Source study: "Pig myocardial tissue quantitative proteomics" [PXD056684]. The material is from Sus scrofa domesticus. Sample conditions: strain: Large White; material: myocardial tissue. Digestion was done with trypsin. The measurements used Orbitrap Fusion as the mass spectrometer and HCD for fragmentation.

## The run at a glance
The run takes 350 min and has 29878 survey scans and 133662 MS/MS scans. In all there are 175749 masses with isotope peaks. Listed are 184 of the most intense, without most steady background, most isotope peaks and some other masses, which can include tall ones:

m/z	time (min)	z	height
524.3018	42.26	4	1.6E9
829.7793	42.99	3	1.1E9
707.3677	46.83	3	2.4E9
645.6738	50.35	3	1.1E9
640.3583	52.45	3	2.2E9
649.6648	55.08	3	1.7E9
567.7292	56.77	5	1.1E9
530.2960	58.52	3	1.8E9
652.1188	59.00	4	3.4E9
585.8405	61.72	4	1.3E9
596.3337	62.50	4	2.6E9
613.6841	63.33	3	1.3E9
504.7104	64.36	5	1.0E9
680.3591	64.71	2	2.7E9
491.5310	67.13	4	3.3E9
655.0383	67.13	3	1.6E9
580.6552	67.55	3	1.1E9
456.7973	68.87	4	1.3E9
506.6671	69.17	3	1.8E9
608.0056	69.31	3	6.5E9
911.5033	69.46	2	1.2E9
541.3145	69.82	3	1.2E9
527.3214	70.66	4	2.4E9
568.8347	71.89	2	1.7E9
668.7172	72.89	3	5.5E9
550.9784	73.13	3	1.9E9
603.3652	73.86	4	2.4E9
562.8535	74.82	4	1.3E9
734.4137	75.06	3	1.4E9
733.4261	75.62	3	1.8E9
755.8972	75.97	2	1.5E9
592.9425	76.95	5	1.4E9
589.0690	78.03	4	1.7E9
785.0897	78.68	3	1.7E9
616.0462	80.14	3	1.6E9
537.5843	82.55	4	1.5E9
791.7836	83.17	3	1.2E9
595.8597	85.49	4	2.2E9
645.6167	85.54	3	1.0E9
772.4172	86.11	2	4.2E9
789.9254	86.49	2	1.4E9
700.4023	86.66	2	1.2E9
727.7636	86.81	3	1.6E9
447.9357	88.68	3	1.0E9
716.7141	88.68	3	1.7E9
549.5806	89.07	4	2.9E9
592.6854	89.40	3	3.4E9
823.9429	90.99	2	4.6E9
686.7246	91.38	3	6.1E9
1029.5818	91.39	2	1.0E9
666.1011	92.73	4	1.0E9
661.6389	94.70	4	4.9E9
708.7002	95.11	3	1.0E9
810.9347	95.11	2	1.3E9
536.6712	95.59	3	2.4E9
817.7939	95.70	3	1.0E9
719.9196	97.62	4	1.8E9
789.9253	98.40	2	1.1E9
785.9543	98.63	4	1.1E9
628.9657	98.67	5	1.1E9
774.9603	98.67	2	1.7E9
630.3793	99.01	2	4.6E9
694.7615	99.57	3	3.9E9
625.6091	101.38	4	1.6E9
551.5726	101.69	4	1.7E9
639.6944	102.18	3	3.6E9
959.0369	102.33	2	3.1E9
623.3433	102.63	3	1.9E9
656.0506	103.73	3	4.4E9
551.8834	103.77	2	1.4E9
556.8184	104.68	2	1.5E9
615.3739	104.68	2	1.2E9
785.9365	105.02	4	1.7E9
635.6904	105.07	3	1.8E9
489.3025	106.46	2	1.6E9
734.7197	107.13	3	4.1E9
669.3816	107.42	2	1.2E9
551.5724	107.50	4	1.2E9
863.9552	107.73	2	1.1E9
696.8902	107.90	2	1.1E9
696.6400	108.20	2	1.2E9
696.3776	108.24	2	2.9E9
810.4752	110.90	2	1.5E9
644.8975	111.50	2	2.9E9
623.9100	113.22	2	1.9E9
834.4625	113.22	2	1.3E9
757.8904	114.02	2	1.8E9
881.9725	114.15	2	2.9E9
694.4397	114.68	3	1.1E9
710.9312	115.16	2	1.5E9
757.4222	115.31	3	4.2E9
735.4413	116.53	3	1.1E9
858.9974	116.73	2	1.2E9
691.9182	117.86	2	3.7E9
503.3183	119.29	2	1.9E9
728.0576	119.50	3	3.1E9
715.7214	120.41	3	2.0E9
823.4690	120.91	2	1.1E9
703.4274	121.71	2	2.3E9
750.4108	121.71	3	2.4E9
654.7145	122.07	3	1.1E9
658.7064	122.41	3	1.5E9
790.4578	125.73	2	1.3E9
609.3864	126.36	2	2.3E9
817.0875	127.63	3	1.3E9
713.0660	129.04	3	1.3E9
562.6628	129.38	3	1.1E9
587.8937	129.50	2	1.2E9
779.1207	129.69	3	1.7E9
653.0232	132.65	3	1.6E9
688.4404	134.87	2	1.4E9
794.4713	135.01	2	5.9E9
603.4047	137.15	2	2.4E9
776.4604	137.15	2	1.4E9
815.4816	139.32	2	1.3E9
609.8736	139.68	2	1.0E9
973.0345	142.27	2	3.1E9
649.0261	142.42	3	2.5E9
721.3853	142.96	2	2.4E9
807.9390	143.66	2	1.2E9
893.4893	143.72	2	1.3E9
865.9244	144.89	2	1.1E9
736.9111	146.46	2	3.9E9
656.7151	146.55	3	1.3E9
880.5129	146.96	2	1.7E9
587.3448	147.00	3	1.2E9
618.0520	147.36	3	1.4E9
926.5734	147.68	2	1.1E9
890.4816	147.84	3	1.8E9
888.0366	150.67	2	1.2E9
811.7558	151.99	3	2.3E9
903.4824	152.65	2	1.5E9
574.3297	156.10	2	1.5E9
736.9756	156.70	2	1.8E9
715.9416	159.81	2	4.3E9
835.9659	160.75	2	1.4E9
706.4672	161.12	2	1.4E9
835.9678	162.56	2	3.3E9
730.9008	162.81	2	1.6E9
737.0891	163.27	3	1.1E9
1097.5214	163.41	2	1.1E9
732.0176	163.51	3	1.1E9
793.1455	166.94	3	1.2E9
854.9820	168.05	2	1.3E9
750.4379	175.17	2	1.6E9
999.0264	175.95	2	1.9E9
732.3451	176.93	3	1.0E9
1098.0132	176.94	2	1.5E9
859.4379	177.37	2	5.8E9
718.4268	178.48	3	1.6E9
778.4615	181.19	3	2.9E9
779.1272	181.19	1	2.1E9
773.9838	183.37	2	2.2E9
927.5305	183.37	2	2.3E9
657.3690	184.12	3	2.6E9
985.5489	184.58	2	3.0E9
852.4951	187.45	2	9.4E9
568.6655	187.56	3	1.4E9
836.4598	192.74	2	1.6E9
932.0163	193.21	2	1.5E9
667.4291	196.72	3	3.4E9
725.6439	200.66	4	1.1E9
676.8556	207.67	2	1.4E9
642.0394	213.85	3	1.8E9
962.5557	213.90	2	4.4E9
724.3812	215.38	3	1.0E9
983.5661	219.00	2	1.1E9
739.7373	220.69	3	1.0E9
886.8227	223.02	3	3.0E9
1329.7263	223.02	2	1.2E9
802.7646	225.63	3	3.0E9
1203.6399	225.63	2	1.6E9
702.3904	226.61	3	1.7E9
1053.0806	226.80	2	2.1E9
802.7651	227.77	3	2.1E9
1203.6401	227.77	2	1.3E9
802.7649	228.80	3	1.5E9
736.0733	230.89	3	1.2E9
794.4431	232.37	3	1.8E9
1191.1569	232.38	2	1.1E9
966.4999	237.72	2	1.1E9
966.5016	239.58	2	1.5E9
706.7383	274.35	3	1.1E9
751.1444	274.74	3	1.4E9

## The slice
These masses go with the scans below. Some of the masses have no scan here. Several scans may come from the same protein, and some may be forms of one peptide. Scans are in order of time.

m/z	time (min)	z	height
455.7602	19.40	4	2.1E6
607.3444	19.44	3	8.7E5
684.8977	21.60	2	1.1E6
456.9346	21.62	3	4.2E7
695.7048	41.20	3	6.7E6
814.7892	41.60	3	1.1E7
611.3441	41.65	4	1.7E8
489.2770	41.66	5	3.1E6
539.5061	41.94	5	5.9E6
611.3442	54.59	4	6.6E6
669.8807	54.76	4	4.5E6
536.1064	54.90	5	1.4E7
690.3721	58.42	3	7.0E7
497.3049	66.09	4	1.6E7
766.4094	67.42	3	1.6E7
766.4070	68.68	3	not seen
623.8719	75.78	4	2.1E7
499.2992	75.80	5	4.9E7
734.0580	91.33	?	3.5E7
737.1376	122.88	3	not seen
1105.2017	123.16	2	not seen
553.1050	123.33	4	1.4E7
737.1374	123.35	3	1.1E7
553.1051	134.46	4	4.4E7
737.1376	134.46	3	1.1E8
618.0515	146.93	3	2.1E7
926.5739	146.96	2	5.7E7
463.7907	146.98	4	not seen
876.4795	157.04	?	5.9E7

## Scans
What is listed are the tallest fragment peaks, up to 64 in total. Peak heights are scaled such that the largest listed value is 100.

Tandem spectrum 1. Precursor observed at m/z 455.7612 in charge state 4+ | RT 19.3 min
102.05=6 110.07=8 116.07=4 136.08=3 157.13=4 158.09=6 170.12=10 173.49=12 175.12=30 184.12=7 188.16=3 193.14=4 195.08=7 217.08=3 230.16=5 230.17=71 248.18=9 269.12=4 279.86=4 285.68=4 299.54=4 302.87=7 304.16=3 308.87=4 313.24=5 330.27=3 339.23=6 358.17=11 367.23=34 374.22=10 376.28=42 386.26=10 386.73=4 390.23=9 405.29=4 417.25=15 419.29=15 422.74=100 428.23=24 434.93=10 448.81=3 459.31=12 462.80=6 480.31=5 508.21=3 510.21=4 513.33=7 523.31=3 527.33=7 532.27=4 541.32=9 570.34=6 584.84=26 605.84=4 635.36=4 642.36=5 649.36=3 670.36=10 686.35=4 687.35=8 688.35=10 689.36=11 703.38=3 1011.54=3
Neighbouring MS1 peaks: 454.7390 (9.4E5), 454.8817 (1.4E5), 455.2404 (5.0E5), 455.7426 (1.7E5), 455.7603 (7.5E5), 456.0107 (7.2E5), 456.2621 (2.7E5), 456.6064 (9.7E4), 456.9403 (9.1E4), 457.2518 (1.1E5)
Interpreted peaks: {"376.28": "y1 +K(tmt)", "523.31": "y2 +M(ox)", "367.23": "b1 +(tmt)-H", "184.12": "b1++", "480.31": "b2 +L", "419.29": "b3++ +K(tmt)", "279.86": "b3+++", "462.80": "b4++ +S", "308.87": "b4+++", "527.33": "b5++ +E", "584.84": "b6++ +D", "390.23": "b6+++", "649.36": "b7++ +E", "459.31": "y2-CH4SO", "703.38": "y4-CH4SO", "339.23": "a1", "102.05": "E immonium", "110.07": "H immonium", "230.17": "tag ion"}
Candidate: (tmt)-HLK(tmt)SEDEM(ox)K(tmt) (confident)
From: Myoglobin (MB, P02189)

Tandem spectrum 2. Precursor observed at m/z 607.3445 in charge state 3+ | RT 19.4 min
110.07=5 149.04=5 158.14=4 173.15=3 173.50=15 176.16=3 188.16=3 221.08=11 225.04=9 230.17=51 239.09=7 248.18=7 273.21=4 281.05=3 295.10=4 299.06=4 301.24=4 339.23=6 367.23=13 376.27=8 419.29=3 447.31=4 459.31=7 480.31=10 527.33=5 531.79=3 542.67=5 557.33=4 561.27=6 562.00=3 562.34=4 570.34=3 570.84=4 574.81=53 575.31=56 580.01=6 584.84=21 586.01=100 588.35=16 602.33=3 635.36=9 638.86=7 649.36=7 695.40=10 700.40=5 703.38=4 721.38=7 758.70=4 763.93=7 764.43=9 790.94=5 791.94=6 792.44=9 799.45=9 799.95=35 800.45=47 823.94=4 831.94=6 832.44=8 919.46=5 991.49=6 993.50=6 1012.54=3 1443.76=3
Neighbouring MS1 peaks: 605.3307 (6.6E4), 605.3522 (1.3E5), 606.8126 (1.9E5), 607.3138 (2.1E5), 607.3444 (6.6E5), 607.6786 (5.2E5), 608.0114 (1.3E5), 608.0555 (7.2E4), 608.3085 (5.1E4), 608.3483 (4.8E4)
Same neutral mass as scan 1, at another charge and at about the same time. The peaks in common include scan 1's b1, b2, b3++, b5++, b6++, b7++ and y1.
Interpreted peaks: {"376.27": "y1 +K(tmt)", "367.23": "b1 +(tmt)-H", "480.31": "b2 +L", "419.29": "b3++ +K(tmt)", "527.33": "b5++ +SE", "584.84": "b6++ +D", "649.36": "b7++ +E", "459.31": "y2-CH4SO", "588.35": "y3-CH4SO", "703.38": "y4-CH4SO", "919.46": "y6-CH4SO", "339.23": "a1", "586.01": "precursor-CH4SO+++", "110.07": "H immonium", "230.17": "tag ion"}
Candidate: (tmt)-HLK(tmt)SEDEM(ox)K(tmt) (fairly confident)
From: Myoglobin (MB, P02189)

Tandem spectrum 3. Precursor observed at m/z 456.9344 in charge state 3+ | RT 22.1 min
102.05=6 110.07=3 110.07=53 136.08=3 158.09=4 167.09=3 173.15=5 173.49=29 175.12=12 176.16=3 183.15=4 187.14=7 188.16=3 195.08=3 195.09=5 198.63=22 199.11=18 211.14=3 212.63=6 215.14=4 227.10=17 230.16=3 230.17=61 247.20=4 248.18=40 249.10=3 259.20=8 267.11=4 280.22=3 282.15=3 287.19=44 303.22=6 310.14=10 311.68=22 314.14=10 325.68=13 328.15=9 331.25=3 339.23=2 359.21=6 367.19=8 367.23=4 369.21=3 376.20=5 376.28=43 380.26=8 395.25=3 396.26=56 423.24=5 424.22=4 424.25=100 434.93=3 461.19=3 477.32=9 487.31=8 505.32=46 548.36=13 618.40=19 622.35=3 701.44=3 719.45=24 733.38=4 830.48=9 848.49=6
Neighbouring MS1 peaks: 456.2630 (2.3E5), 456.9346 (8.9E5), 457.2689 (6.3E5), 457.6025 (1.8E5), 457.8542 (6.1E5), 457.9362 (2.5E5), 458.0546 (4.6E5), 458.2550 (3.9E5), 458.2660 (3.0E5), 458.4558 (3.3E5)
Interpreted peaks: {"376.28": "y1 +K(tmt)", "505.32": "y2 +E", "618.40": "y3 +L", "719.45": "y4 +T", "848.49": "y5 +E", "287.19": "b1 +(tmt)-G", "424.25": "b2 +H", "212.63": "b2++", "325.68": "b4++ +PE", "376.20": "b5++ +T", "487.31": "y2-H2O", "701.44": "y4-H2O", "830.48": "y5-H2O", "733.38": "b5-H2O", "367.19": "b5-H2O++", "259.20": "a1", "396.26": "a2", "187.14": "int(TL-CO)", "199.11": "int(PE-CO)", "215.14": "int(TL)", "227.10": "int(PE)", "310.14": "int(PET-H2O)", "328.15": "int(PET)", "102.05": "E immonium", "110.07": "H immonium", "230.17": "tag ion"}
Candidate: (tmt)-GHPETLEK(tmt) (confident)
From: Myoglobin (MB, P02189)

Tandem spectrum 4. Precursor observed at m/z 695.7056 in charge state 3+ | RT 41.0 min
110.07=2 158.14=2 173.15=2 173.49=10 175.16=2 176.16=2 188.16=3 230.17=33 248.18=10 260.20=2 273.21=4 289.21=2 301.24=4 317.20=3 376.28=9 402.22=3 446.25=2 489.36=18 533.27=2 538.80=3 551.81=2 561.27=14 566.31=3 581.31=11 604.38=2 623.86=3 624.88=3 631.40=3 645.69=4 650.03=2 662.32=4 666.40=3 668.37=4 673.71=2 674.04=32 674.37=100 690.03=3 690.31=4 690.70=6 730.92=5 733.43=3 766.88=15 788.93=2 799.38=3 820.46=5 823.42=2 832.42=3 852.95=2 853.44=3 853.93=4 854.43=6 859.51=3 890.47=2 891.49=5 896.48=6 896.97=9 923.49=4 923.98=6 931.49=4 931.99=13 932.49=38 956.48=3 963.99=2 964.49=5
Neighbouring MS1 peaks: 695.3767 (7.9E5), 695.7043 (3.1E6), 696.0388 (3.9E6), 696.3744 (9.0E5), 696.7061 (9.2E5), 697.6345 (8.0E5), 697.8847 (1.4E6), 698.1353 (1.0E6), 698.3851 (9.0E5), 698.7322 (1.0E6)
Interpreted peaks: {"376.28": "y1 +K(tmt)", "489.36": "y2 +L", "604.38": "y3 +D", "733.43": "y4 +E", "820.46": "y5 +S", "891.49": "y6 +A", "624.88": "y7++ +K(tmt)", "317.20": "b1 +(tmt)-S", "446.25": "b2 +E", "561.27": "b3 +D", "690.31": "b4 +E", "402.22": "y5-NH3++", "289.21": "a1", "533.27": "a3", "662.32": "a4", "674.37": "precursor-CH4SO+++", "690.03": "precursor-NH3+++", "230.17": "tag ion"}
Candidate: (tmt)-SEDEM(ox)K(tmt)ASEDLK(tmt) (confident)
From: Myoglobin (MB, P02189)

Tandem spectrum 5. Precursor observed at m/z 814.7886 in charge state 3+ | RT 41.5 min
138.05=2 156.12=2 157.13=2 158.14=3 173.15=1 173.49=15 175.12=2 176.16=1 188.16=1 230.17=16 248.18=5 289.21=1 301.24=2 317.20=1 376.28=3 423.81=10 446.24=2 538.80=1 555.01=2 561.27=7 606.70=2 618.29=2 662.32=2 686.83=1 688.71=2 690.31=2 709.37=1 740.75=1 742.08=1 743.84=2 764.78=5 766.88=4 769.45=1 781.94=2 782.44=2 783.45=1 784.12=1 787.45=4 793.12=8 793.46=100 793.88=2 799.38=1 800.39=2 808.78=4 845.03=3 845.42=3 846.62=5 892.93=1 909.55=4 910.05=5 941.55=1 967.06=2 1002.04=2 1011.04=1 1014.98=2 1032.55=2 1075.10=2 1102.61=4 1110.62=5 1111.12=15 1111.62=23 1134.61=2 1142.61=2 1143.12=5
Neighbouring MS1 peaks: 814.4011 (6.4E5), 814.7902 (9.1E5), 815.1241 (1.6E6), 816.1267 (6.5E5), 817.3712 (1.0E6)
Relative to scan 4, the neutral mass is about 357.25 Da heavier. Recurring here: scan 4's b1, b2, b3, b4 and y1. Moved by the same mass: that scan's y2 to 846.62 (y3 here).
Interpreted peaks: {"376.28": "y1 +K(tmt)", "846.62": "y3 +LK(tmt)", "423.81": "y3++", "941.55": "y10++", "317.20": "b1 +(tmt)-S", "446.24": "b2 +E", "561.27": "b3 +D", "690.31": "b4 +E", "909.55": "y10-CH4SO++", "289.21": "a1", "662.32": "a4", "793.46": "precursor-CH4SO+++", "808.78": "precursor-H2O+++", "230.17": "tag ion", "910.05": "y10-CH4SO++ isotope"}
Candidate: (tmt)-SEDEM(ox)K(tmt)ASEDLK(tmt)K(tmt) (fairly confident)
From: Myoglobin (MB, P02189)

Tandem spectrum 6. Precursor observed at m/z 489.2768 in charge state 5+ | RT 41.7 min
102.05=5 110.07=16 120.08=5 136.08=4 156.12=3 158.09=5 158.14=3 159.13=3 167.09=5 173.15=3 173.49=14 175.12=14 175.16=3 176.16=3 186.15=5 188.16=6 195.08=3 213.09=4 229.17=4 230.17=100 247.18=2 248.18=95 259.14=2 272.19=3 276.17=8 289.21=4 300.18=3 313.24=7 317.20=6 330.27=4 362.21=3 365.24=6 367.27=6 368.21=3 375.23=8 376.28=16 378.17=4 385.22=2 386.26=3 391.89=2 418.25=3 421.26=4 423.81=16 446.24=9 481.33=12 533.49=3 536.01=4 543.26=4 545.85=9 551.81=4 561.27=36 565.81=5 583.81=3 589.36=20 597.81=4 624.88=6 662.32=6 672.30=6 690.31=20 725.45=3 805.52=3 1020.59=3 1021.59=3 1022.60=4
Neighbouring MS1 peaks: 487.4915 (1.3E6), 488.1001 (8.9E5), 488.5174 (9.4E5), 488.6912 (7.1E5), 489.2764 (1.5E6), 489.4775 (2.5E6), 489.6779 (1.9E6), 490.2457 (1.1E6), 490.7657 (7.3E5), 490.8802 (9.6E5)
Same neutral mass as scan 5, in a different charge state and at about the same time. The peaks in common include scan 5's b1, b2, b3, b4, y1 and y3++.
Interpreted peaks: {"376.28": "y1 +K(tmt)", "367.27": "y2++ +K(tmt)", "423.81": "y3++ +L", "481.33": "y4++ +D", "545.85": "y5++ +E", "589.36": "y6++ +S", "624.88": "y7++ +A", "536.01": "y8+++ +K(tmt)", "317.20": "b1 +(tmt)-S", "446.24": "b2 +E", "561.27": "b3 +D", "690.31": "b4 +E", "597.81": "b6++ +M(ox)K(tmt)", "543.26": "b3-H2O", "672.30": "b4-H2O", "289.21": "a1", "418.25": "a2", "662.32": "a4", "102.05": "E immonium", "230.17": "tag ion"}
Candidate: (tmt)-SEDEM(ox)K(tmt)ASEDLK(tmt)K(tmt) (confident)
From: Myoglobin (MB, P02189)

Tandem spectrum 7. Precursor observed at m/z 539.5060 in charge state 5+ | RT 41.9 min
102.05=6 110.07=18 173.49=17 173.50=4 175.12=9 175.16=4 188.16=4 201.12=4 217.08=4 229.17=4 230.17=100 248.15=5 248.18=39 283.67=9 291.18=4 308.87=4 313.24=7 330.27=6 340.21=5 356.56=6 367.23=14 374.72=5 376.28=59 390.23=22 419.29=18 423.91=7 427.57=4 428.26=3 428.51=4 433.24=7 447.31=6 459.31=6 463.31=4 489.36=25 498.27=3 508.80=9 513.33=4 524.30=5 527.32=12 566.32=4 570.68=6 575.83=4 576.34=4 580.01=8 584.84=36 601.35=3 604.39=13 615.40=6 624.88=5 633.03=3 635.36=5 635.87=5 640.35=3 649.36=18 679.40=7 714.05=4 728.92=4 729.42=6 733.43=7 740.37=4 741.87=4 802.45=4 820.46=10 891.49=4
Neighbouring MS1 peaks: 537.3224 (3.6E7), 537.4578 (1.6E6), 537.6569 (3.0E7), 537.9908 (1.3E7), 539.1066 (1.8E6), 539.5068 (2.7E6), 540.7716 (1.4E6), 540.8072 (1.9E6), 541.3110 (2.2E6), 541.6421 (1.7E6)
Interpreted peaks: {"376.28": "y1 +K(tmt)", "489.36": "y2 +L", "604.39": "y3 +D", "733.43": "y4 +E", "820.46": "y5 +S", "891.49": "y6 +A", "624.88": "y7++ +K(tmt)", "367.23": "b1 +(tmt)-H", "419.29": "b3++ +LK(tmt)", "308.87": "b4+++ +S", "527.32": "b5++ +E", "584.84": "b6++ +D", "390.23": "b6+++", "649.36": "b7++ +E", "433.24": "b7+++", "802.45": "y5-H2O", "575.83": "b6-H2O++", "640.35": "b7-H2O++", "217.08": "int(SE)", "576.34": "int(M(ox)K(tmt)A)", "102.05": "E immonium", "110.07": "H immonium", "230.17": "tag ion"}
Candidate: (tmt)-HLK(tmt)SEDEM(ox)K(tmt)ASEDLK(tmt) selected as M+1 (confident)
From: Myoglobin (MB, P02189)

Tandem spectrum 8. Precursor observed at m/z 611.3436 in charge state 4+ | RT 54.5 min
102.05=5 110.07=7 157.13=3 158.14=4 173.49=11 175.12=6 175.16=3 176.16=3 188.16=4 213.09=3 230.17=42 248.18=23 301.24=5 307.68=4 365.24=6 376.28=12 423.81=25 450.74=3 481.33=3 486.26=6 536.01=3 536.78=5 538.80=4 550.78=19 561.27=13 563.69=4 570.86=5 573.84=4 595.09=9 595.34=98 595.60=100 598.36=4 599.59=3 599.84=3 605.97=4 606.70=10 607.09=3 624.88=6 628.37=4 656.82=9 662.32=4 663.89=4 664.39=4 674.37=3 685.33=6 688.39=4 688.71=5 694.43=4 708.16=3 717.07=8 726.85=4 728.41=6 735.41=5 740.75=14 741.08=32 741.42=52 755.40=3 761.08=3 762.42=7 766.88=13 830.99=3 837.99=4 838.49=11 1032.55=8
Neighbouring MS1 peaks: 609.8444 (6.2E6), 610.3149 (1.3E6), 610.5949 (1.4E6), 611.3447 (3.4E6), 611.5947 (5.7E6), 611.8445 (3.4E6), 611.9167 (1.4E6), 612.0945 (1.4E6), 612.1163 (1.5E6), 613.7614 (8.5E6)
Same neutral mass as scan 5, at another charge, but 13 min later. Shared peaks include that scan's b3, y1 and y3++.
Interpreted peaks: {"376.28": "y1 +K(tmt)", "423.81": "y3++ +LK(tmt)", "481.33": "y4++ +D", "624.88": "y7++ +ASE", "536.01": "y8+++ +K(tmt)", "561.27": "b3 +(tmt)-SED", "595.34": "precursor-CH4SO++++", "607.09": "precursor-NH3++++", "102.05": "E immonium", "230.17": "tag ion", "595.60": "precursor-CH4SO++++ isotope"}
Candidate: (tmt)-SEDEM(ox)K(tmt)ASEDLK(tmt)K(tmt) (fairly confident)
From: Myoglobin (MB, P02189)

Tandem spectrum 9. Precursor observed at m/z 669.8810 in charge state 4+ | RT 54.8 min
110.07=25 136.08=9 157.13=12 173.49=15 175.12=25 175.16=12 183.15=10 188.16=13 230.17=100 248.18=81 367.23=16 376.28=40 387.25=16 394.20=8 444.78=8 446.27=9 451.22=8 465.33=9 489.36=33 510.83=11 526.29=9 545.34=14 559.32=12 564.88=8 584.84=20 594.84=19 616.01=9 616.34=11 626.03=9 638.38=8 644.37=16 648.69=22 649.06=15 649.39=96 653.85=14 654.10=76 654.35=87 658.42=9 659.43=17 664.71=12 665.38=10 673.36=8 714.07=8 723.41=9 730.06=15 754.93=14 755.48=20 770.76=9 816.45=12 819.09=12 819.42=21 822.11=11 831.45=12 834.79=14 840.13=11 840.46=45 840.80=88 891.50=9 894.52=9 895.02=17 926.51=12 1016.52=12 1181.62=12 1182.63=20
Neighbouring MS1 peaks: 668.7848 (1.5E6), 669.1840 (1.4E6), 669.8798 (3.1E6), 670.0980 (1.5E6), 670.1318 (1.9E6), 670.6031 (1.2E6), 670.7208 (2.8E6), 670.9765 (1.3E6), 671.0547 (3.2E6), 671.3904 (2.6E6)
Relative to scan 4, this peptide measures about 591.40 Da heavier. The peaks in common include that scan's y1, y2 and y6.
Interpreted peaks: {"376.28": "y1 +K(tmt)", "489.36": "y2 +L", "891.50": "y6", "754.93": "y9++ +EMK(tmt)", "770.76": "y14+++", "367.23": "b1 +(tmt)-H", "584.84": "b6++", "730.06": "b13+++", "665.38": "precursor-H2O++++", "110.07": "H immonium", "230.17": "tag ion"}
Candidate: (tmt)-HLK(tmt)SEDEMK(tmt)ASEDLK(tmt) (fairly confident)
From: Myoglobin (MB, P02189)

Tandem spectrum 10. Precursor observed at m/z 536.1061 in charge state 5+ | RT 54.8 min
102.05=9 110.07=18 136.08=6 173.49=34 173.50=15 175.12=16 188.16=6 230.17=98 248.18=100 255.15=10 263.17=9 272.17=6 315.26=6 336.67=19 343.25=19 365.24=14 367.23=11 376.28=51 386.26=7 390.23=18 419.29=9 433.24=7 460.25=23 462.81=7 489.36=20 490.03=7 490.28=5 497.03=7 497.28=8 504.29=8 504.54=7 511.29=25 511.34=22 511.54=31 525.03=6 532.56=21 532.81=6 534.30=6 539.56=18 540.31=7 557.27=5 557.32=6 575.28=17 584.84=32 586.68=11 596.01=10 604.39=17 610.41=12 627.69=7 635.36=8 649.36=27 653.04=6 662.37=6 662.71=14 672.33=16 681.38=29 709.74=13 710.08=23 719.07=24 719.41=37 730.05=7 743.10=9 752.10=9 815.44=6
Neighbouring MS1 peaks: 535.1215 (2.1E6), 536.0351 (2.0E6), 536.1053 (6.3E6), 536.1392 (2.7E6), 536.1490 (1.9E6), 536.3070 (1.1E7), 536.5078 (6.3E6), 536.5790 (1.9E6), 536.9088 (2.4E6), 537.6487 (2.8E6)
The same neutral mass as scan 9, in a different charge state and at about the same time. Shared peaks include that scan's b1, b6++, b13+++, y1 and y2.
Interpreted peaks: {"376.28": "y1 +K(tmt)", "489.36": "y2 +L", "604.39": "y3 +D", "367.23": "b1 +(tmt)-H", "419.29": "b3++ +LK(tmt)", "462.81": "b4++ +S", "584.84": "b6++ +ED", "390.23": "b6+++", "649.36": "b7++ +E", "433.24": "b7+++", "596.01": "b9+++ +MK(tmt)", "730.05": "b13+++", "102.05": "E immonium", "110.07": "H immonium", "230.17": "tag ion"}
Candidate: (tmt)-HLK(tmt)SEDEMK(tmt)ASEDLK(tmt) (confident)
From: Myoglobin (MB, P02189)

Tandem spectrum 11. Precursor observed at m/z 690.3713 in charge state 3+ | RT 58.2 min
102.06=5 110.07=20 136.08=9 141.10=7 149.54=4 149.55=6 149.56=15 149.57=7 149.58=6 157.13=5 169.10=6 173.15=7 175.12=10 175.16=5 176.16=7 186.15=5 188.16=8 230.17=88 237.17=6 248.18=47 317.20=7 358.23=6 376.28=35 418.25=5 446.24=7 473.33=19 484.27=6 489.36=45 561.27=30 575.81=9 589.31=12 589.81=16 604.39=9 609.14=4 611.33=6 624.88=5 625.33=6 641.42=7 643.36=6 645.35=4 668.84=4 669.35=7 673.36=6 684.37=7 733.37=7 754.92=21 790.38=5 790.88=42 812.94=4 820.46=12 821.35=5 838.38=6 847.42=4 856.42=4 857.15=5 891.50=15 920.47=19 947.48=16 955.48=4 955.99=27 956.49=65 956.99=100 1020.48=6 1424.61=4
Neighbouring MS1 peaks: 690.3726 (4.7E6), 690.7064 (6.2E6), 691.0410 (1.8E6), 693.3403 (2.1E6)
Relative to scan 4, this peptide measures about 16.00 Da lighter. The peaks in common include scan 4's b2, b3, y1, y2, y3, y5, y6 and y7++.
Interpreted peaks: {"376.28": "y1 +K(tmt)", "489.36": "y2 +L", "604.39": "y3 +D", "820.46": "y5 +SE", "891.50": "y6 +A", "624.88": "y7++ +K(tmt)", "754.92": "y9++ +EM", "317.20": "b1 +(tmt)-S", "446.24": "b2 +E", "561.27": "b3 +D", "821.35": "b5 +EM", "589.81": "b6++ +K(tmt)", "625.33": "b7++ +A", "668.84": "b8++ +S", "733.37": "b9++ +E", "790.88": "b10++ +D", "847.42": "b11++ +L", "418.25": "a2", "684.37": "precursor-H2O+++", "102.06": "E immonium", "230.17": "tag ion", "669.35": "b8++ isotope"}
Candidate: (tmt)-SEDEMK(tmt)ASEDLK(tmt) (confident)
From: Myoglobin (MB, P02189)

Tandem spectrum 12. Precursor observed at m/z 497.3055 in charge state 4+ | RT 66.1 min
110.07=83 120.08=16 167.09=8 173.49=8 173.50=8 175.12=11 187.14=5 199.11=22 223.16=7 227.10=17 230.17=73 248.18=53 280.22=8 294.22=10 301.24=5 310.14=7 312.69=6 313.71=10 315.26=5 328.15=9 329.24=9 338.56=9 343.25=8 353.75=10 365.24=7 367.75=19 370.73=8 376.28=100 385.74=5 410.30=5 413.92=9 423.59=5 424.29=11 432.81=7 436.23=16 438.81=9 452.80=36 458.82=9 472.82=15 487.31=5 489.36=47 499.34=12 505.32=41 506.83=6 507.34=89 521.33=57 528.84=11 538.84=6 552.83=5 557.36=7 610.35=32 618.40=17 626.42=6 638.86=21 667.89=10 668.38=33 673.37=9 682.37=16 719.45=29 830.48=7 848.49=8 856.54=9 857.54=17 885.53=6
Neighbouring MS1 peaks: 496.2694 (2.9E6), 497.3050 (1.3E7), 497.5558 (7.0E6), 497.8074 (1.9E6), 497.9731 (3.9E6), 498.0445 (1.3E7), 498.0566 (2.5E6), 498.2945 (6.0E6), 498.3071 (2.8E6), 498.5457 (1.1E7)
Against scan 3, the neutral mass is about 617.41 Da heavier. Shared peaks include that scan's y1, y2, y3, y4 and y5. Moved by the same mass, divided by the ion's charge: scan 3's b2++ to 521.33 (b5++ here).
Interpreted peaks: {"376.28": "y1 +K(tmt)", "505.32": "y2 +E", "618.40": "y3 +L", "719.45": "y4 +T", "848.49": "y5 +E", "343.25": "b1 +(tmt)-L", "424.29": "b3++ +FK(tmt)", "452.80": "b4++ +G", "521.33": "b5++ +H", "487.31": "y2-H2O", "830.48": "y5-H2O", "315.26": "a1", "310.14": "int(PET-H2O)", "328.15": "int(PET)", "110.07": "H immonium", "120.08": "F immonium", "230.17": "tag ion"}
Candidate: (tmt)-LFK(tmt)GHPETLEK(tmt) (confident)
From: Myoglobin (MB, P02189)

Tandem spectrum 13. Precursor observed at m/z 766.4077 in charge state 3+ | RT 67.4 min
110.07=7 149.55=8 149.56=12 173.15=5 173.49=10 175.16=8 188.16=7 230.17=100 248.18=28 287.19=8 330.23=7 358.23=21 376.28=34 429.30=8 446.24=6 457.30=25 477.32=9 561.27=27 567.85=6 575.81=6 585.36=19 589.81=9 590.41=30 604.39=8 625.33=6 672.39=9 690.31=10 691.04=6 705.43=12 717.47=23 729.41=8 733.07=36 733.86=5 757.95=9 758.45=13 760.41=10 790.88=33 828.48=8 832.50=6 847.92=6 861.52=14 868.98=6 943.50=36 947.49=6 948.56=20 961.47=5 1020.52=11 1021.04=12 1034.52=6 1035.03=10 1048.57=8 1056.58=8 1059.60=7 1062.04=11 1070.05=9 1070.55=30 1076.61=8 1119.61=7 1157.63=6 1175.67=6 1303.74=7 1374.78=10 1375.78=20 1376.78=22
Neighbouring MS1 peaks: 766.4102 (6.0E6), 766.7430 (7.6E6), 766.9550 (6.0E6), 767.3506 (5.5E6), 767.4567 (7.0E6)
Relative to scan 5, the neutral mass is about 145.14 Da lighter. Shared peaks include scan 5's b2, b3, b4 and y1. Moved by the same mass, divided by the ion's charge: that scan's y10++ to 868.98.
Interpreted peaks: {"376.28": "y1 +K(tmt)", "604.39": "y2 +K(succ)", "717.47": "y3 +L", "832.50": "y4 +D", "1048.57": "y6 +SE", "1119.61": "y7 +A", "868.98": "y10++ +EMK(tmt)", "446.24": "b2 +(tmt)-SE", "561.27": "b3 +D", "690.31": "b4 +E", "589.81": "b6++ +MK(tmt)", "625.33": "b7++ +A", "790.88": "b10++ +SED", "961.47": "b12++ +LK(succ)", "760.41": "precursor-H2O+++", "230.17": "tag ion"}
Candidate: (tmt)-SEDEMK(tmt)ASEDLK(succ)K(tmt) (fairly confident)
From: Myoglobin (MB, P02189)

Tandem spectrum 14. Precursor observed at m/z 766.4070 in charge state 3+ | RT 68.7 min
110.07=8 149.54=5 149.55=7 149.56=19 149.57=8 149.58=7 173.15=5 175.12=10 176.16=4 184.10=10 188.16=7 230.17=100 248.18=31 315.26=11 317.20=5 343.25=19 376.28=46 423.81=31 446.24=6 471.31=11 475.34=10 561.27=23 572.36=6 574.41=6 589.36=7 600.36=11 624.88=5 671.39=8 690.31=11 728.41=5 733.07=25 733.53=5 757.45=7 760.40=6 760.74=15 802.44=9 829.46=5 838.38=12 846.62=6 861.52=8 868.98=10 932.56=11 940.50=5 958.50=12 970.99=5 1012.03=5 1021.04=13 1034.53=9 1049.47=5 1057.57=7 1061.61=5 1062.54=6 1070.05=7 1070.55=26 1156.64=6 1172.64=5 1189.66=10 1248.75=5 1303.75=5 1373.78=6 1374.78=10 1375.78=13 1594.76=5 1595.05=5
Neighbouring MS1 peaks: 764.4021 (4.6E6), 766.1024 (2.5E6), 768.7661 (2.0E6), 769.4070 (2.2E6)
The same precursor as scan 13. A modification may sit on another residue here, which would move the fragments between the two sites. The peaks in common include that scan's b2, b3, b4, y1 and y10++.
Interpreted peaks: {"376.28": "y1 +K(tmt)", "733.53": "y2 +K(tmt)", "846.62": "y3 +L", "423.81": "y3++", "589.36": "y6++ +SED", "1248.75": "y7 +A", "624.88": "y7++", "868.98": "y10++ +EMK(succ)", "317.20": "b1 +(tmt)-S", "446.24": "b2 +E", "561.27": "b3 +D", "690.31": "b4 +E", "1049.47": "b6 +MK(succ)", "760.40": "precursor-H2O+++", "760.74": "precursor-NH3+++", "230.17": "tag ion"}
Candidate: (tmt)-SEDEMK(succ)ASEDLK(tmt)K(tmt) (fairly confident)
From: Myoglobin (MB, P02189)

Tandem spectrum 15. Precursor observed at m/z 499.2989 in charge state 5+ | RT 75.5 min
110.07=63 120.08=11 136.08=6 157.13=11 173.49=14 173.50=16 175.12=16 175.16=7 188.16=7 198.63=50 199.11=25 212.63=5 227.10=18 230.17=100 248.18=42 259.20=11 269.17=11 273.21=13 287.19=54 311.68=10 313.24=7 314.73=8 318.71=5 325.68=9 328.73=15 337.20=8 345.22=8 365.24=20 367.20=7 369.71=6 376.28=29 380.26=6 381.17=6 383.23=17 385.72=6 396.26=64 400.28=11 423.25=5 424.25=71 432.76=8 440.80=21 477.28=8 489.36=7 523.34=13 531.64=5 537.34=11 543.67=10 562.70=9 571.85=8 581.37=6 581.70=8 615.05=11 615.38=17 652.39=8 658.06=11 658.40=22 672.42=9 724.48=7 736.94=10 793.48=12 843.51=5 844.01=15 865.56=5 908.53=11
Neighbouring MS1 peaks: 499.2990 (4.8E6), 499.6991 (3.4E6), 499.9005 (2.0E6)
Relative to scan 3, this peptide measures about 1123.68 Da heavier. The peaks in common include that scan's b1, b2, b2++, b4++ and y1.
Interpreted peaks: {"376.28": "y1 +K(tmt)", "523.34": "y2 +F", "440.80": "y3++ +K(tmt)", "571.85": "y5++ +FD", "543.67": "y7+++ +EK(tmt)", "581.37": "y8+++ +L", "615.05": "y9+++ +T", "658.06": "y10+++ +E", "287.19": "b1 +(tmt)-G", "424.25": "b2 +H", "212.63": "b2++", "325.68": "b4++ +PE", "367.20": "b5-H2O++", "259.20": "a1", "396.26": "a2", "110.07": "H immonium", "120.08": "F immonium", "230.17": "tag ion", "581.70": "y8+++ isotope", "615.38": "y9+++ isotope", "658.40": "y10+++ isotope"}
Candidate: (tmt)-GHPETLEK(tmt)FDK(tmt)FK(tmt) (confident)
From: Myoglobin (MB, P02189)

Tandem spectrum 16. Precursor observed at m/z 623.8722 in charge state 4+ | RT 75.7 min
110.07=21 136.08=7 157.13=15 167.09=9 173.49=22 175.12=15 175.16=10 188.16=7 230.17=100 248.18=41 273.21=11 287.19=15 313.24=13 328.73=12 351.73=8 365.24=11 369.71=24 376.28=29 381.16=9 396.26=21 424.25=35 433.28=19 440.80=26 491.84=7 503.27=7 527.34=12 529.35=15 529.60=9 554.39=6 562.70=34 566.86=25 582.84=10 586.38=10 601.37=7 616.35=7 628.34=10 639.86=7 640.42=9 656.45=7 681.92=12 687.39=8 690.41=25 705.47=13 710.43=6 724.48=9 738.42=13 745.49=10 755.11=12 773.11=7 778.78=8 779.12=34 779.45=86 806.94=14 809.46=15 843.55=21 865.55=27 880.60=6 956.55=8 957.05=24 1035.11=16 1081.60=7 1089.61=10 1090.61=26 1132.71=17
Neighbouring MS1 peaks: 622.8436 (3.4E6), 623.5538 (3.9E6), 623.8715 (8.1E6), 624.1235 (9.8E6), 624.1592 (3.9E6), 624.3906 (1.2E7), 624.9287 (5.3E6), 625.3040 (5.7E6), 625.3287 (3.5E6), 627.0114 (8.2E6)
The same neutral mass as scan 15, at another charge and at about the same time. Shared peaks include scan 15's b1, b2, y1 and y3++.
Interpreted peaks: {"376.28": "y1 +K(tmt)", "880.60": "y3 +K(tmt)F", "440.80": "y3++", "1035.11": "y11++", "690.41": "y11+++", "287.19": "b1 +(tmt)-G", "424.25": "b2 +H", "806.94": "b10++", "396.26": "a2", "110.07": "H immonium", "230.17": "tag ion"}
Candidate: (tmt)-GHPETLEK(tmt)FDK(tmt)FK(tmt) (fairly confident)
From: Myoglobin (MB, P02189)

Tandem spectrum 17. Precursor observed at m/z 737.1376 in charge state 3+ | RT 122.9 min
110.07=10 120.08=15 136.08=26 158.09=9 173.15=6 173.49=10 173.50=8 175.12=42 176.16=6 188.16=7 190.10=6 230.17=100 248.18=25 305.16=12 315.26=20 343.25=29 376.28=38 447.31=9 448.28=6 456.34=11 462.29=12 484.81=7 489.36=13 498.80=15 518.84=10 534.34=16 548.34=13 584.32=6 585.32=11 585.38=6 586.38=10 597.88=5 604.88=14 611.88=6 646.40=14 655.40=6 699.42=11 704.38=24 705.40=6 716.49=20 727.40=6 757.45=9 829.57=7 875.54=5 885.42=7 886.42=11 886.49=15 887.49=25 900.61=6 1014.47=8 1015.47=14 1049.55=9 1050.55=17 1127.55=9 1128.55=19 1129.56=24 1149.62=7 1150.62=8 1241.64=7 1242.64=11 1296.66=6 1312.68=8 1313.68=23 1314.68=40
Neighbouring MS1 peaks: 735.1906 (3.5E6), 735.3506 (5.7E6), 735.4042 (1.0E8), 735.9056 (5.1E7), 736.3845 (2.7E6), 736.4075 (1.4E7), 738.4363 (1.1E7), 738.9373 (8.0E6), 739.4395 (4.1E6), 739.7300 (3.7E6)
Interpreted peaks: {"376.28": "y1 +K(tmt)", "489.36": "y2 +L", "716.49": "y5 +GGI", "829.57": "y6 +L", "900.61": "y7 +A", "448.28": "b4++", "498.80": "b5++ +T", "548.34": "b6++ +V", "604.88": "b7++ +L", "655.40": "b8++ +T", "646.40": "b8-H2O++", "110.07": "H immonium", "230.17": "tag ion"}
Candidate: (tmt)-K(tmt)HGNTVLTALGGILK(tmt) (confident)
From: Myoglobin (MB, P02189)

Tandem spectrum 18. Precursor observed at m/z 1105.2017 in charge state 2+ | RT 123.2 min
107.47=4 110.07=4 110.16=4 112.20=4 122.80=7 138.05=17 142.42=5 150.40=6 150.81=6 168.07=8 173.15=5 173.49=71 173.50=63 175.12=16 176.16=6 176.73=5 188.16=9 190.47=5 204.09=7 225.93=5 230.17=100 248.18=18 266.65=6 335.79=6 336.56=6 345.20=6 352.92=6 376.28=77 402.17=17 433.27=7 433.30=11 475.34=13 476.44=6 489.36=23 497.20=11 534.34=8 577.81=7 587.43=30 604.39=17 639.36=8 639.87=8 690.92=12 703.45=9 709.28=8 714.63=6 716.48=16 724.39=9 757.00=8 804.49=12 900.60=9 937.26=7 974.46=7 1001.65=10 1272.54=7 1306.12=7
Same neutral mass as scan 17, at another charge and at about the same time. Shared peaks include scan 17's y1, y2, y5 and y7.
Interpreted peaks: {"376.28": "y1 +K(tmt)", "489.36": "y2 +L", "716.48": "y5 +GGI", "900.60": "y7 +AL", "1001.65": "y8 +T", "587.43": "b1 +(tmt)-K(tmt)", "690.92": "b9++", "804.49": "b12++ +LGG", "110.07": "H immonium", "230.17": "tag ion"}
Candidate: (tmt)-K(tmt)HGNTVLTALGGILK(tmt) (confident)
From: Myoglobin (MB, P02189)

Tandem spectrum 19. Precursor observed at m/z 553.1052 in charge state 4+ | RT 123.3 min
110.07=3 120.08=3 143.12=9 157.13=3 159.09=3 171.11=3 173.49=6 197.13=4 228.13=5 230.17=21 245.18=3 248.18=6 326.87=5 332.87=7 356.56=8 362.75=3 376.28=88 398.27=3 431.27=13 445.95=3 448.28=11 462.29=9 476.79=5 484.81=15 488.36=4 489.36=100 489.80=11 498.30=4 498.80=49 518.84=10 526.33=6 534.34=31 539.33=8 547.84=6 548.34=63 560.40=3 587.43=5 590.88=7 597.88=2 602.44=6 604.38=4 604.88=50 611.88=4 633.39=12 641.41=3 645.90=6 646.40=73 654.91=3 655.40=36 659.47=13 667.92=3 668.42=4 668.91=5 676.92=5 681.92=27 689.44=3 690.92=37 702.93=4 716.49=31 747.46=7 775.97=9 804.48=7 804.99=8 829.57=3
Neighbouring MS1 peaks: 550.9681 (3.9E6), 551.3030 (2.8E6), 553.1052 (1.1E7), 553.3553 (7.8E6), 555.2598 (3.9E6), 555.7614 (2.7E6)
Same neutral mass as scan 17, at another charge and at about the same time. The peaks in common include scan 17's b5++, b6++, b7++, b8++, y1, y2, y5 and y6.
Interpreted peaks: {"376.28": "y1 +K(tmt)", "489.36": "y2 +L", "245.18": "y2++", "602.44": "y3 +I", "659.47": "y4 +G", "716.49": "y5 +G", "829.57": "y6 +L", "587.43": "b1 +(tmt)-K(tmt)", "362.75": "b2++ +H", "448.28": "b4++ +GN", "498.80": "b5++ +T", "332.87": "b5+++", "548.34": "b6++ +V", "604.88": "b7++ +L", "655.40": "b8++ +T", "690.92": "b9++ +A", "747.46": "b10++ +L", "775.97": "b11++ +G", "804.48": "b12++ +G", "489.80": "b5-H2O++", "539.33": "b6-H2O++", "646.40": "b8-H2O++", "681.92": "b9-H2O++", "143.12": "int(LG-CO)", "171.11": "int(LG)", "228.13": "int(LGG)", "110.07": "H immonium", "230.17": "tag ion", "804.99": "b12++ isotope"}
Candidate: (tmt)-K(tmt)HGNTVLTALGGILK(tmt) (confident)
From: Myoglobin (MB, P02189)

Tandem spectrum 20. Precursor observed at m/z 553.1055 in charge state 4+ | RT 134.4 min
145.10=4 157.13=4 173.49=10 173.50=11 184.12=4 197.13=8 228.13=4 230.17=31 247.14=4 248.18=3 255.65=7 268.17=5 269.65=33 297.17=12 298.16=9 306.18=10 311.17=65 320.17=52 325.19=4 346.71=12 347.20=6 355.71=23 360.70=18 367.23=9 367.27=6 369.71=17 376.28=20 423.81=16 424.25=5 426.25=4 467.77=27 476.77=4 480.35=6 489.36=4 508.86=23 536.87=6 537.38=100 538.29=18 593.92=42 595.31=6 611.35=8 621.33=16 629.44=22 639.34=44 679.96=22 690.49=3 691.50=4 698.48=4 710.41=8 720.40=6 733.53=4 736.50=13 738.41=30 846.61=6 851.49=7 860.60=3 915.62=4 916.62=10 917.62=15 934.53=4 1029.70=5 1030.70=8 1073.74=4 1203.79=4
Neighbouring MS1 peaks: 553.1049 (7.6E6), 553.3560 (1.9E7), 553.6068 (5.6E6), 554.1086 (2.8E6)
Interpreted peaks: {"376.28": "y1 +K(tmt)", "733.53": "y2 +K(tmt)", "367.27": "y2++", "846.61": "y3 +L", "423.81": "y3++", "480.35": "y4++ +I", "508.86": "y5++ +G", "1073.74": "y6 +G", "537.38": "y6++", "593.92": "y7++ +L", "629.44": "y8++ +A", "679.96": "y9++ +T", "736.50": "y10++ +L", "367.23": "b1 +(tmt)-H", "184.12": "b1++", "424.25": "b2 +G", "538.29": "b3 +N", "269.65": "b3++", "639.34": "b4 +T", "320.17": "b4++", "738.41": "b5 +V", "369.71": "b5++", "851.49": "b6 +L", "426.25": "b6++", "476.77": "b7++ +T", "621.33": "b4-H2O", "311.17": "b4-H2O++", "720.40": "b5-H2O", "360.70": "b5-H2O++", "934.53": "b7-H2O", "467.77": "b7-H2O++", "611.35": "a4", "710.41": "a5", "228.13": "int(LGG)", "230.17": "tag ion"}
Candidate: (tmt)-HGNTVLTALGGILK(tmt)K(tmt) (confident)
From: Myoglobin (MB, P02189)

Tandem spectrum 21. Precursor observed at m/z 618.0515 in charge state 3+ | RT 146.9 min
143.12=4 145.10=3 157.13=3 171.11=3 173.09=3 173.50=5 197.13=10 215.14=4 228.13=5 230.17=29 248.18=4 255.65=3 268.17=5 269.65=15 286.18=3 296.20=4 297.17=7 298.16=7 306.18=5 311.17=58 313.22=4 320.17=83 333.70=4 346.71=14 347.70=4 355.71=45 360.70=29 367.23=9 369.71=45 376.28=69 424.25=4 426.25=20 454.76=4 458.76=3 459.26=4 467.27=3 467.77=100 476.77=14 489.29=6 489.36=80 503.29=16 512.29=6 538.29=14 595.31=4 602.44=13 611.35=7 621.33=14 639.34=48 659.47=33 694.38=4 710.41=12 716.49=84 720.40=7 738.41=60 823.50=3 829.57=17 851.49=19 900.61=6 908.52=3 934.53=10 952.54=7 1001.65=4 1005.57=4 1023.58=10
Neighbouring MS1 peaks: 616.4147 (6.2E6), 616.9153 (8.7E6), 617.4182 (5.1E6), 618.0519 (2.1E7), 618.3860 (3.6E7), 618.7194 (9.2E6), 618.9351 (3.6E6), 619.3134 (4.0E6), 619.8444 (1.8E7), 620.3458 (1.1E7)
Compared with scan 18, this peptide measures about 357.26 Da lighter. Shared peaks include that scan's y1, y2, y5, y7 and y8. Shifted by that mass, divided by the ion's charge: scan 18's b9++ to 512.29 (b8++ here).
Interpreted peaks: {"376.28": "y1 +K(tmt)", "489.36": "y2 +L", "602.44": "y3 +I", "659.47": "y4 +G", "716.49": "y5 +G", "829.57": "y6 +L", "900.61": "y7 +A", "1001.65": "y8 +T", "367.23": "b1 +(tmt)-H", "424.25": "b2 +G", "538.29": "b3 +N", "269.65": "b3++", "639.34": "b4 +T", "320.17": "b4++", "738.41": "b5 +V", "369.71": "b5++", "851.49": "b6 +L", "426.25": "b6++", "952.54": "b7 +T", "476.77": "b7++", "1023.58": "b8 +A", "512.29": "b8++", "621.33": "b4-H2O", "311.17": "b4-H2O++", "720.40": "b5-H2O", "360.70": "b5-H2O++", "934.53": "b7-H2O", "467.77": "b7-H2O++", "1005.57": "b8-H2O", "503.29": "b8-H2O++", "611.35": "a4", "710.41": "a5", "823.50": "a6", "143.12": "int(LG-CO)", "145.10": "int(TA-CO)", "171.11": "int(LG)", "173.09": "int(TA)", "197.13": "int(LT-H2O)", "215.14": "int(LT)", "228.13": "int(LGG)", "268.17": "int(LTA-H2O)", "286.18": "int(LTA)", "230.17": "tag ion"}
Candidate: (tmt)-HGNTVLTALGGILK(tmt) (confident)
From: Myoglobin (MB, P02189)

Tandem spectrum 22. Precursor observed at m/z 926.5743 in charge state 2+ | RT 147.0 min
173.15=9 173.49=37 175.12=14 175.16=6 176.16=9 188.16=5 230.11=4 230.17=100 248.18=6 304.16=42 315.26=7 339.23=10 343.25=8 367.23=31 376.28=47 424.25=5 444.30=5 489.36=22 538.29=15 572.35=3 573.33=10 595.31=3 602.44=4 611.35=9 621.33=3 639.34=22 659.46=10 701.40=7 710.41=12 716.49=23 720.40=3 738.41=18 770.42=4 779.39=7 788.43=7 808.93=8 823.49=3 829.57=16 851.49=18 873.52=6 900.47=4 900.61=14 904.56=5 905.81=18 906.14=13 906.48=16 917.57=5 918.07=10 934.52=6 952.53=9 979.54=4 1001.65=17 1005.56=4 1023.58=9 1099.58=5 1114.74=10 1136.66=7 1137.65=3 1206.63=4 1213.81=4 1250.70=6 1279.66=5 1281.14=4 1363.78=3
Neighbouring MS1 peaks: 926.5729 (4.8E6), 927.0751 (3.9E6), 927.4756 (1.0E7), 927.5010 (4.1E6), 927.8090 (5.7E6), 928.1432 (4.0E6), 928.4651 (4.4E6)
Same neutral mass as scan 21, in a different charge state and at about the same time. The peaks in common include that scan's y1, y2, y3, y4, y5, y6, y7 and y8.
Interpreted peaks: {"376.28": "y1 +K(tmt)", "489.36": "y2 +L", "602.44": "y3 +I", "659.46": "y4 +G", "716.49": "y5 +G", "829.57": "y6 +L", "900.61": "y7 +A", "1001.65": "y8 +T", "1114.74": "y9 +L", "1213.81": "y10 +V", "367.23": "b1 +(tmt)-H", "424.25": "b2 +G", "538.29": "b3 +N", "639.34": "b4 +T", "738.41": "b5 +V", "851.49": "b6 +L", "952.53": "b7 +T", "1023.58": "b8 +A", "1136.66": "b9 +L", "1250.70": "b11 +GG", "1363.78": "b12 +I", "621.33": "b4-H2O", "720.40": "b5-H2O", "934.52": "b7-H2O", "1005.56": "b8-H2O", "339.23": "a1", "611.35": "a4", "710.41": "a5", "823.49": "a6", "917.57": "precursor-H2O++", "918.07": "precursor-NH3++", "230.17": "tag ion"}
Candidate: (tmt)-HGNTVLTALGGILK(tmt) (confident)
From: Myoglobin (MB, P02189)

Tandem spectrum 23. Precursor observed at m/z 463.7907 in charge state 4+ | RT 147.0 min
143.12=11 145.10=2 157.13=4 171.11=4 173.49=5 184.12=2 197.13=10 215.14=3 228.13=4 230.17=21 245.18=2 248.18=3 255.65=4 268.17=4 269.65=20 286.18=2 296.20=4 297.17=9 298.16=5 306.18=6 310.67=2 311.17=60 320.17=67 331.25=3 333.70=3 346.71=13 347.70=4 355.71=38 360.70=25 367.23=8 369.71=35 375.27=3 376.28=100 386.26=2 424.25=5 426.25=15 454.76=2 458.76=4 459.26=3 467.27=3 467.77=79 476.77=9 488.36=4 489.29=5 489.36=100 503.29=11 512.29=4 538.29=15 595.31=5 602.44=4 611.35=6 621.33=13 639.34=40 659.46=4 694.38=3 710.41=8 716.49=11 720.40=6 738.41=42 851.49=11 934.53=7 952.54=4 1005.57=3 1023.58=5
Same neutral mass as scan 22, at another charge and at about the same time. Recurring here: that scan's b6, b7, b8, y1, y2, y3, y4 and y5.
Interpreted peaks: {"376.28": "y1 +K(tmt)", "489.36": "y2 +L", "245.18": "y2++", "602.44": "y3 +I", "659.46": "y4 +G", "716.49": "y5 +G", "367.23": "b1 +(tmt)-H", "184.12": "b1++", "424.25": "b2 +G", "538.29": "b3 +N", "269.65": "b3++", "639.34": "b4 +T", "320.17": "b4++", "738.41": "b5 +V", "369.71": "b5++", "851.49": "b6 +L", "426.25": "b6++", "952.54": "b7 +T", "476.77": "b7++", "1023.58": "b8 +A", "512.29": "b8++", "621.33": "b4-H2O", "311.17": "b4-H2O++", "720.40": "b5-H2O", "360.70": "b5-H2O++", "934.53": "b7-H2O", "467.77": "b7-H2O++", "1005.57": "b8-H2O", "503.29": "b8-H2O++", "611.35": "a4", "710.41": "a5", "143.12": "int(LG-CO)", "171.11": "int(LG)", "197.13": "int(LT-H2O)", "215.14": "int(LT)", "228.13": "int(LGG)", "268.17": "int(LTA-H2O)", "286.18": "int(LTA)", "230.17": "tag ion"}
Candidate: (tmt)-HGNTVLTALGGILK(tmt) (confident)
From: Myoglobin (MB, P02189)

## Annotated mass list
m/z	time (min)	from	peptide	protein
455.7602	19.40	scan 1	(tmt)-HLK(tmt)SEDEM(ox)K(tmt)	MB
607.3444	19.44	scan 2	(tmt)-HLK(tmt)SEDEM(ox)K(tmt)	MB
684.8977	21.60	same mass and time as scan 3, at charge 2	(tmt)-GHPETLEK(tmt)	MB
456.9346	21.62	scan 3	(tmt)-GHPETLEK(tmt)	MB
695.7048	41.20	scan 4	(tmt)-SEDEM(ox)K(tmt)ASEDLK(tmt)	MB
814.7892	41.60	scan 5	(tmt)-SEDEM(ox)K(tmt)ASEDLK(tmt)K(tmt)	MB
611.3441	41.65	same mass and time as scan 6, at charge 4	(tmt)-SEDEM(ox)K(tmt)ASEDLK(tmt)K(tmt)	MB
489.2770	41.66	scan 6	(tmt)-SEDEM(ox)K(tmt)ASEDLK(tmt)K(tmt)	MB
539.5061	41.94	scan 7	(tmt)-HLK(tmt)SEDEM(ox)K(tmt)ASEDLK(tmt) selected as M+1	MB
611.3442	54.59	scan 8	(tmt)-SEDEM(ox)K(tmt)ASEDLK(tmt)K(tmt)	MB
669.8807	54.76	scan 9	(tmt)-HLK(tmt)SEDEMK(tmt)ASEDLK(tmt)	MB
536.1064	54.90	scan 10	(tmt)-HLK(tmt)SEDEMK(tmt)ASEDLK(tmt)	MB
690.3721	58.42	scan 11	(tmt)-SEDEMK(tmt)ASEDLK(tmt)	MB
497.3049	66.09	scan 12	(tmt)-LFK(tmt)GHPETLEK(tmt)	MB
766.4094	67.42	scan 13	(tmt)-SEDEMK(tmt)ASEDLK(succ)K(tmt)	MB
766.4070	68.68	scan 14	(tmt)-SEDEMK(succ)ASEDLK(tmt)K(tmt)	MB
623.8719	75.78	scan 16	(tmt)-GHPETLEK(tmt)FDK(tmt)FK(tmt)	MB
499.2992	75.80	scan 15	(tmt)-GHPETLEK(tmt)FDK(tmt)FK(tmt)	MB
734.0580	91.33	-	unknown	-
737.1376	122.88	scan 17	(tmt)-K(tmt)HGNTVLTALGGILK(tmt)	MB
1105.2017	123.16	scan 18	(tmt)-K(tmt)HGNTVLTALGGILK(tmt)	MB
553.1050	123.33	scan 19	(tmt)-K(tmt)HGNTVLTALGGILK(tmt)	MB
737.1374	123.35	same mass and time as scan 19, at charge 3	(tmt)-K(tmt)HGNTVLTALGGILK(tmt)	MB
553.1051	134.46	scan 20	(tmt)-HGNTVLTALGGILK(tmt)K(tmt)	MB
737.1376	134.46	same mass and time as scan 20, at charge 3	(tmt)-HGNTVLTALGGILK(tmt)K(tmt)	MB
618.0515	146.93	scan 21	(tmt)-HGNTVLTALGGILK(tmt)	MB
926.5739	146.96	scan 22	(tmt)-HGNTVLTALGGILK(tmt)	MB
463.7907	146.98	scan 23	(tmt)-HGNTVLTALGGILK(tmt)	MB
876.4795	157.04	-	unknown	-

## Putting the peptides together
- Scans 1, 2, 3, 4, 5, 6, 7, 8, 9, 10, 11, 12, 13, 14, 15, 16, 17, 18, 19, 20, 21, 22 and 23: 10 peptides of Myoglobin (MB, P02189). These scans cover residues 33-79 of its 154 residues.